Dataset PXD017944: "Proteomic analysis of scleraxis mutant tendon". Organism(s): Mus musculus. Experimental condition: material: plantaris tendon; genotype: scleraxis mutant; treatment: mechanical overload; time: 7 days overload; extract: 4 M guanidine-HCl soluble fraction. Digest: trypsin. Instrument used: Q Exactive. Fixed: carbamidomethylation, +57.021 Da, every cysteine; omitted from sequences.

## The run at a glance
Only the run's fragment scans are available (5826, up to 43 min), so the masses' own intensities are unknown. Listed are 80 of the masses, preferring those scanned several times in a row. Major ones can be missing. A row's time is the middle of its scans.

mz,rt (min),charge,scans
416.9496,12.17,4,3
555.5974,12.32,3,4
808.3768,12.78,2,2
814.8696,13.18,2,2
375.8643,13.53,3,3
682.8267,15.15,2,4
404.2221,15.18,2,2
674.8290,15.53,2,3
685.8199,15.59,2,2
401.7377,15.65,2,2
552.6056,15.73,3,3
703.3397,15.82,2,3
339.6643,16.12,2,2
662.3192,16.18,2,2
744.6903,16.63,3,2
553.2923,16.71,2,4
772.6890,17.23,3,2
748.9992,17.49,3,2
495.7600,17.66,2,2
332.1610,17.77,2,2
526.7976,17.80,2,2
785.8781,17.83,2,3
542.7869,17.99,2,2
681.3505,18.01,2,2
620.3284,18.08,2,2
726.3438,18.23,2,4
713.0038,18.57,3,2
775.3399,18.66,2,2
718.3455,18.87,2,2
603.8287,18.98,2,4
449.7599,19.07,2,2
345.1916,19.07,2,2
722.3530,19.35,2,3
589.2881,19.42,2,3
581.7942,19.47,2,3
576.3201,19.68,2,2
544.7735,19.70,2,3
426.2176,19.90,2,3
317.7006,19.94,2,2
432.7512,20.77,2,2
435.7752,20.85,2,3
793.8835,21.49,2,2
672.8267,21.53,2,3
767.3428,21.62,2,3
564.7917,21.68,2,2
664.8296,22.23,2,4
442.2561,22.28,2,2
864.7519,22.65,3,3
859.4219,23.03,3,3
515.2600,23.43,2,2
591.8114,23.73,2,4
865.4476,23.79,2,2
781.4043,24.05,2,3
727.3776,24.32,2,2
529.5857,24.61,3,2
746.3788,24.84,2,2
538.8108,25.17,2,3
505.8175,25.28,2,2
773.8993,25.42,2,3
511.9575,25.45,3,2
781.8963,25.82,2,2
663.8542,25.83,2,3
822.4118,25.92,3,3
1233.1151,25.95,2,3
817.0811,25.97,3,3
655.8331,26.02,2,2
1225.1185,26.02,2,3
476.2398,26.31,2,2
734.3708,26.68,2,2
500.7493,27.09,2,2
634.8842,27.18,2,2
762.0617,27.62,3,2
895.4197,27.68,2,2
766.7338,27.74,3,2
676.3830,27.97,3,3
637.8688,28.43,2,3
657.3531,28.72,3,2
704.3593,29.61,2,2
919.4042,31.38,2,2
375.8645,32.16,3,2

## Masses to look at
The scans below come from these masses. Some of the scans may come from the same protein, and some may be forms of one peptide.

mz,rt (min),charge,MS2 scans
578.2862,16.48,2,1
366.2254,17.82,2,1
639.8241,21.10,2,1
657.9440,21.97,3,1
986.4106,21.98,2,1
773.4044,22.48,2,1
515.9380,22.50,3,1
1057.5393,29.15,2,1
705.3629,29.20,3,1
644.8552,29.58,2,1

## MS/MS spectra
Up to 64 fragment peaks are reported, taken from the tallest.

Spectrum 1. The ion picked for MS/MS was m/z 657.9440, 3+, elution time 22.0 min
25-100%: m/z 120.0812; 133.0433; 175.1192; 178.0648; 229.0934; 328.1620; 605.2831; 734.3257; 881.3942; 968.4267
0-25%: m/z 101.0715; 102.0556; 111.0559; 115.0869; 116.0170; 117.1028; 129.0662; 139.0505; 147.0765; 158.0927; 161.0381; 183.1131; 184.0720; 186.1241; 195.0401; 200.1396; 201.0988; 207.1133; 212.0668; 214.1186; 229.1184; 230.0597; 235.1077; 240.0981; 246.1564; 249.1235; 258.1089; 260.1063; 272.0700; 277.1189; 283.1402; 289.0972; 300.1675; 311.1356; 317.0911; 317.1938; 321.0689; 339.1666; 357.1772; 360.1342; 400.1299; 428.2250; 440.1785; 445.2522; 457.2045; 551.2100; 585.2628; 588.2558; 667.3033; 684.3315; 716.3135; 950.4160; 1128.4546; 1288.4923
Peak annotations:
101.0715,immonium Q
102.0556,immonium E
120.0812,immonium F
133.0433,immonium C(cam)
158.0927,y1-NH3
175.1192,y1
186.1241,int(NV-CO)
201.0988,a2
207.1133,int(SF-CO)
212.0668,b2-NH3
214.1186,int(NV)
229.0934,b2
229.1184,int(VE)
235.1077,int(SF)
240.0981,int(EQ-H2O)
246.1564,y2
249.1235,int(FE-CO)
258.1089,int(EQ)
260.1063,int(VC)
277.1189,int(FE)
289.0972,int(CQ)
300.1675,a3
311.1356,b3-NH3
317.1938,y3
321.0689,int(CC)
328.1620,b3
339.1666,int(VEQ-H2O)
357.1772,int(VEQ)
360.1342,int(CQA)
428.2250,y4-NH3
440.1785,b4-NH3
445.2522,y4
457.2045,b4
585.2628,b5
588.2558,y5-NH3
605.2831,y5
667.3033,b6-NH3
684.3315,b6
716.3135,y6-H2O
734.3257,y6
881.3942,y7
950.4160,y8-H2O
968.4267,y8
1128.4546,y9
1288.4923,y10
Sequence: NNVEQVCCSFECQAAR (prob. 0.99)
Protein: Collagen alpha-1(VI) chain (Col6a1, Q04857)

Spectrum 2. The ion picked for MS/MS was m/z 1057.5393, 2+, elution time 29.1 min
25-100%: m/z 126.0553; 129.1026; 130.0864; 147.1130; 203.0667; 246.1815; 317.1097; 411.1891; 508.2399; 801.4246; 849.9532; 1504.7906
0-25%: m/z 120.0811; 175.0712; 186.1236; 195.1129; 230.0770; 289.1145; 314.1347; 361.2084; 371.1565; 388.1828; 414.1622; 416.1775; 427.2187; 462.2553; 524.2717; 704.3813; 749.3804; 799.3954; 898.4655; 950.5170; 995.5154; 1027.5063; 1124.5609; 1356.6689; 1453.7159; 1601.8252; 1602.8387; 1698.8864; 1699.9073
Peak annotations:
120.0811,immonium F
129.1026,y1-H2O
130.0864,y1-NH3
147.1130,y1
175.0712,a2
195.1129,int(PP)
203.0667,b2
230.0770,int(DN)
246.1815,y2
289.1145,a3
314.1347,int(PTD)
317.1097,b3
361.2084,y3
388.1828,a4
411.1891,int(PPTD)
416.1775,b4
427.2187,int(PTDL)
462.2553,y4
508.2399,int(PPPTD)
524.2717,int(PPTDL)
704.3813,y6
801.4246,y14(2+)
849.9532,y15(2+)
950.5170,y8
1504.7906,y13
1698.8864,y15
Sequence: SDNVPPPTDLQFVELTDVK (prob. 0.99)
Protein: Fibronectin (Fn1, P11276)

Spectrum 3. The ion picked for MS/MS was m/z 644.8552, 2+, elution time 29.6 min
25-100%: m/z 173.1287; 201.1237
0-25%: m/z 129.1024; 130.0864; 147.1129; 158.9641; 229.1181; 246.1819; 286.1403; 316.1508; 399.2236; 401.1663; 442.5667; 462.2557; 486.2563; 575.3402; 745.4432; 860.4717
Peak annotations:
129.1024,y1-H2O
130.0864,y1-NH3
147.1129,y1
173.1287,a2
201.1237,b2
229.1181,int(LD)
246.1819,y2
286.1403,int(LDG)
316.1508,b3
399.2236,int(LDGI)
401.1663,int(DLDG)
462.2557,y4
575.3402,y5
745.4432,y7
860.4717,y8
Sequence: SLDLDGIISEVK (prob. 0.99)
Protein: Keratin, type II cytoskeletal 1 (Krt1, P04104) (or a close relative), a common contaminant

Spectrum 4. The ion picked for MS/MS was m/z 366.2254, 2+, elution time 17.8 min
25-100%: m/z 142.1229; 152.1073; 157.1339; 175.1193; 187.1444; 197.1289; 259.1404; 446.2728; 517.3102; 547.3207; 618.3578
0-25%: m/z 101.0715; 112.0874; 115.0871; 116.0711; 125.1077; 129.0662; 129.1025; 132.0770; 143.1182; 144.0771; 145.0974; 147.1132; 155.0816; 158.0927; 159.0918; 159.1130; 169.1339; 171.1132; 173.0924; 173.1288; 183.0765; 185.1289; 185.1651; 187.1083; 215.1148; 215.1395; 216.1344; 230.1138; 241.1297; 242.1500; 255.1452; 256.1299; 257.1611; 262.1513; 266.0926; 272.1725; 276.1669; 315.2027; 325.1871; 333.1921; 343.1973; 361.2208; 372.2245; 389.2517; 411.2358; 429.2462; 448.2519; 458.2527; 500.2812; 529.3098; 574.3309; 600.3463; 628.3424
Peak annotations:
101.0715,int(AG-CO)
112.0874,immonium R-NH3
129.0662,int(AG)
143.1182,int(GL-CO)
145.0974,int(TA-CO)
155.0816,int(TA-H2O)
158.0927,y1-NH3
171.1132,int(GL)
173.0924,int(TA)
175.1193,y1
187.1444,a2
197.1289,b2-H2O
215.1395,b2
230.1138,int(TAG)
242.1500,int(AGL)
259.1404,y2-NH3
276.1669,y2
315.2027,a4
325.1871,b4-H2O
343.1973,b4
372.2245,y3-NH3
389.2517,y3
429.2462,y4-NH3
446.2728,y4
500.2812,y5-NH3
517.3102,y5
600.3463,y6-H2O
618.3578,y6
Sequence: LTAGLTR (prob. 0.99)
Protein: Fibronectin (Fn1, P11276)

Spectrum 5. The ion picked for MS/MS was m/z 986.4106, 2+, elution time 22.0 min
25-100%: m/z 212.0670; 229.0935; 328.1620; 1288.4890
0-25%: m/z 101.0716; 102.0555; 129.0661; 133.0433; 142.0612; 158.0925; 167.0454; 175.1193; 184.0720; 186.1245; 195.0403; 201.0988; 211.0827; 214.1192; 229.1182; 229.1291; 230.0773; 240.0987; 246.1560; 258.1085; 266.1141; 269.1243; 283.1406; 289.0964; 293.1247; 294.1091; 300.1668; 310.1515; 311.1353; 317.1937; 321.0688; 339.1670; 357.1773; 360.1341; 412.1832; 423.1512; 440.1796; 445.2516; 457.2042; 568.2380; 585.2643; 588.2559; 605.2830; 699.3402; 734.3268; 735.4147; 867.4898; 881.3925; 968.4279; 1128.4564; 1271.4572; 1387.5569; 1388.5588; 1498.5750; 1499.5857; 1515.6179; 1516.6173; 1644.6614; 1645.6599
The same neutral mass as scan 1, in a different charge state and at about the same time. The peaks in common include that scan's y3, y4, y5, y6, y7, y8, y9 and y10.
Peak annotations:
101.0716,immonium Q
102.0555,immonium E
133.0433,immonium C(cam)
158.0925,y1-NH3
175.1193,y1
186.1245,int(NV-CO)
201.0988,a2
211.0827,b2-H2O
212.0670,b2-NH3
214.1192,int(NV)
229.0935,b2
229.1182,int(VE)
229.1291,y2-NH3
240.0987,int(EQ-H2O)
246.1560,y2
258.1085,int(EQ)
289.0964,int(CQ)
300.1668,a3
310.1515,b3-H2O
311.1353,b3-NH3
317.1937,y3
321.0688,int(CC)
328.1620,b3
339.1670,int(VEQ-H2O)
357.1773,int(VEQ)
360.1341,int(CQA)
440.1796,b4-NH3
445.2516,y4
457.2042,b4
568.2380,b5-NH3
585.2643,b5
588.2559,y5-NH3
605.2830,y5
734.3268,y6
881.3925,y7
968.4279,y8
1128.4564,y9
1271.4572,y10-NH3
1288.4890,y10
1387.5569,y11
1388.5588,y11 iso1
1515.6179,y12
1516.6173,y12 iso1
1644.6614,y13
1645.6599,y13 iso1
Sequence: NNVEQVCCSFECQAAR (prob. 0.99)
Protein: Collagen alpha-1(VI) chain (Col6a1, Q04857)

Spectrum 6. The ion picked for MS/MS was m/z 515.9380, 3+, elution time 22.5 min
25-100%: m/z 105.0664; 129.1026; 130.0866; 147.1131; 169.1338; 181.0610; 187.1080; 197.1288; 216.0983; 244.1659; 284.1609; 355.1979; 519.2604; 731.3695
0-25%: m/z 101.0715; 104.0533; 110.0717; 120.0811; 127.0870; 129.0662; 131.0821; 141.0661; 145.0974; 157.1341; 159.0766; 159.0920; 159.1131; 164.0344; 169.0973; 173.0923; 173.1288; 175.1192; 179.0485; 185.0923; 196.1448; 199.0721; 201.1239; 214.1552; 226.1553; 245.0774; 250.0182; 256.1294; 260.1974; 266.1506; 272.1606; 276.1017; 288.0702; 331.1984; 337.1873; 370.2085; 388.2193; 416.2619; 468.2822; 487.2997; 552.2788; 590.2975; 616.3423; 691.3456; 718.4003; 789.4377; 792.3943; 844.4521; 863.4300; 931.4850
Peak annotations:
101.0715,immonium Q
104.0533,immonium M
129.1026,y1-H2O
130.0866,y1-NH3
147.1131,y1
199.0721,b2-NH3
216.0983,b2
226.1553,y2-H2O
244.1659,y2
266.1506,int(PVS-H2O)
272.1606,int(SAI)
276.1017,int(MGS)
284.1609,int(PVS)
331.1984,y3
355.1979,int(PVSA)
370.2085,y4-H2O
388.2193,y4
468.2822,int(PVSAI)
519.2604,y5
552.2788,b6-H2O
590.2975,y6
691.3456,y7
792.3943,y8
863.4300,y9
Sequence: SQPVSAIATTAMGSPK (prob. 0.99)
Protein: Tenascin (Tnc, Q80YX1)

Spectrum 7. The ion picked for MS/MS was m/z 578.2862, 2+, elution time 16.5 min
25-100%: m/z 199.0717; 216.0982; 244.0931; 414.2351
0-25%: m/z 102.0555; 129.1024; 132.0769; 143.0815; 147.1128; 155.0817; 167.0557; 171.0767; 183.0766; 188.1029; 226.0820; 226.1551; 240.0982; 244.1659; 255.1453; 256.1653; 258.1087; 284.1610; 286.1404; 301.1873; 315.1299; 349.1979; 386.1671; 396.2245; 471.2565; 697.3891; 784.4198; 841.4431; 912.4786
Peak annotations: no assignments
Sequence: no confident match

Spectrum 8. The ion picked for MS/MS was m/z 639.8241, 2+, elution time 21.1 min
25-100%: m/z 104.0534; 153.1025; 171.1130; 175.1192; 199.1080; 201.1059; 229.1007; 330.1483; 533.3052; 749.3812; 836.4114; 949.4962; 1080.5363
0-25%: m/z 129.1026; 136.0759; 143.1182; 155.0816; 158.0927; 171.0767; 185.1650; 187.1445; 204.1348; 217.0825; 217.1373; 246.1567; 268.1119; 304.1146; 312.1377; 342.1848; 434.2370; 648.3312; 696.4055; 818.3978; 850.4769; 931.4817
Peak annotations:
104.0534,immonium M
158.0927,y1-NH3
171.1130,a2
175.1192,y1
199.1080,b2
201.1059,int(PM-CO)
217.0825,int(TD)
229.1007,int(PM)
246.1567,y2
304.1146,int(STD)
312.1377,b3-H2O
330.1483,b3
342.1848,int(PML)
434.2370,y4
533.3052,y5
648.3312,y6
749.3812,y7
818.3978,y8-H2O
836.4114,y8
931.4817,y9-H2O
949.4962,y9
1080.5363,y10
Sequence: TPMLSTDVSTAR (prob. 0.99)
Protein: Tenascin (Tnc, Q80YX1)

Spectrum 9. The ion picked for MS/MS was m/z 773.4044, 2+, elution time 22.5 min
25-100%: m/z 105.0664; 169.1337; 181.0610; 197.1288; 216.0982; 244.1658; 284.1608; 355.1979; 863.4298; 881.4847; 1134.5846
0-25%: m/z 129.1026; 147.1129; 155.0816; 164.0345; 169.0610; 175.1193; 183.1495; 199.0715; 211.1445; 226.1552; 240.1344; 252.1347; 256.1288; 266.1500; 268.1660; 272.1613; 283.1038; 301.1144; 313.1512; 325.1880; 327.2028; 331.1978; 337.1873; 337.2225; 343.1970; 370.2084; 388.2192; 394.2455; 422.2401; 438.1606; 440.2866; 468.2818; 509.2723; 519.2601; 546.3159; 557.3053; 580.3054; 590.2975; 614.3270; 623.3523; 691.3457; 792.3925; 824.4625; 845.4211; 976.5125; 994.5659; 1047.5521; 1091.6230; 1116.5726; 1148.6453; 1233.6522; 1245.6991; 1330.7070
The same neutral mass as scan 6, at another charge and at about the same time. Recurring here: that scan's y2, y3, y4, y5, y6, y7, y8 and y9.
Peak annotations:
129.1026,y1-H2O
147.1129,y1
199.0715,b2-NH3
216.0982,b2
226.1552,y2-H2O
244.1658,y2
266.1500,int(PVS-H2O)
272.1613,int(SAI)
284.1608,int(PVS)
313.1512,b3
325.1880,int(QPV)
331.1978,y3
343.1970,int(SAIA)
355.1979,int(PVSA)
370.2084,y4-H2O
388.2192,y4
468.2818,int(PVSAI)
519.2601,y5
590.2975,y6
691.3457,y7
792.3925,y8
845.4211,y9-H2O
863.4298,y9
976.5125,y10
1047.5521,y11
1116.5726,y12-H2O
1134.5846,y12
1233.6522,y13
1330.7070,y14
Sequence: SQPVSAIATTAMGSPK (prob. 0.99)
Protein: Tenascin (Tnc, Q80YX1)

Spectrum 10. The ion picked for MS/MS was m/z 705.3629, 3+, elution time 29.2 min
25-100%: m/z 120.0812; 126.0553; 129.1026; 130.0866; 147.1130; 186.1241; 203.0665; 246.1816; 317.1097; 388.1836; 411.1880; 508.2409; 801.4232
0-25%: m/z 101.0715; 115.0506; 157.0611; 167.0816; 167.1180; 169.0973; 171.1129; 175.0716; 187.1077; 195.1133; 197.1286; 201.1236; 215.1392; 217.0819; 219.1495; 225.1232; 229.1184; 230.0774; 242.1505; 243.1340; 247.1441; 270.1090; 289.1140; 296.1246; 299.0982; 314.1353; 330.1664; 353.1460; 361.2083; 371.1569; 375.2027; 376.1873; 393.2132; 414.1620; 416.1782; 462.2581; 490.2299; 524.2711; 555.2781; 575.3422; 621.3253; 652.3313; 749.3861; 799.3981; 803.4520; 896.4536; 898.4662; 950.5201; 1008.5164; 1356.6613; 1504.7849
The same neutral mass as scan 2, at another charge and at about the same time. The peaks in common include that scan's b4, y1, y2, y3, y4, y8, y13 and y14(2+).
Peak annotations:
101.0715,immonium Q
120.0812,immonium F
129.1026,y1-H2O
130.0866,y1-NH3
147.1130,y1
167.1180,int(PP-CO)
175.0716,a2
195.1133,int(PP)
197.1286,int(VP)
201.1236,int(DL-CO)
203.0665,b2
215.1392,int(LT)
217.0819,int(TD)
219.1495,int(FV-CO)
225.1232,int(EL-H2O)
229.1184,int(DL)
230.0774,int(DN)
242.1505,int(LQ)
243.1340,int(EL)
246.1816,y2
247.1441,int(FV)
289.1140,a3
296.1246,int(PTD-H2O)
299.0982,b3-H2O
314.1353,int(PTD)
317.1097,b3
330.1664,int(TDL)
361.2083,y3
375.2027,int(QFV)
376.1873,int(FVE)
388.1836,a4
393.2132,int(PPPT)
411.1880,int(PPTD)
416.1782,b4
462.2581,y4
508.2409,int(PPPTD)
524.2711,int(PPTDL)
555.2781,int(PTDLQ)
575.3422,y5
621.3253,int(PPPTDL)
652.3313,int(PPTDLQ)
801.4232,y14(2+)
803.4520,y7
950.5201,y8
1504.7849,y13
Sequence: SDNVPPPTDLQFVELTDVK (prob. 0.99)
Protein: Fibronectin (Fn1, P11276)

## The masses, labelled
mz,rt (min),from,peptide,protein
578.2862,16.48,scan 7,unknown,-
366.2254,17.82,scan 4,LTAGLTR,Fn1
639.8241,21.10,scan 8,TPMLSTDVSTAR,Tnc
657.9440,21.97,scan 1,NNVEQVCCSFECQAAR,Col6a1
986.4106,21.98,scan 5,NNVEQVCCSFECQAAR,Col6a1
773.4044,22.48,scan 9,SQPVSAIATTAMGSPK,Tnc
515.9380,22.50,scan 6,SQPVSAIATTAMGSPK,Tnc
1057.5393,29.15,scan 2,SDNVPPPTDLQFVELTDVK,Fn1
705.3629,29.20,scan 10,SDNVPPPTDLQFVELTDVK,Fn1
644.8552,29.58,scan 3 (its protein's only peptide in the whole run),SLDLDGIISEVK,"Krt1 (or a close relative), a contaminant (rests on one peptide)"

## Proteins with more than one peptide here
- Scans 2, 4 and 10: 2 peptides of Fibronectin (Fn1, P11276). These scans cover residues 903-921 and 1028-1034 of its 2477 residues.
- Scans 6, 8 and 9: 2 peptides of Tenascin (Tnc, Q80YX1). These scans cover residues 1335-1346 and 1608-1623 of its 2110 residues.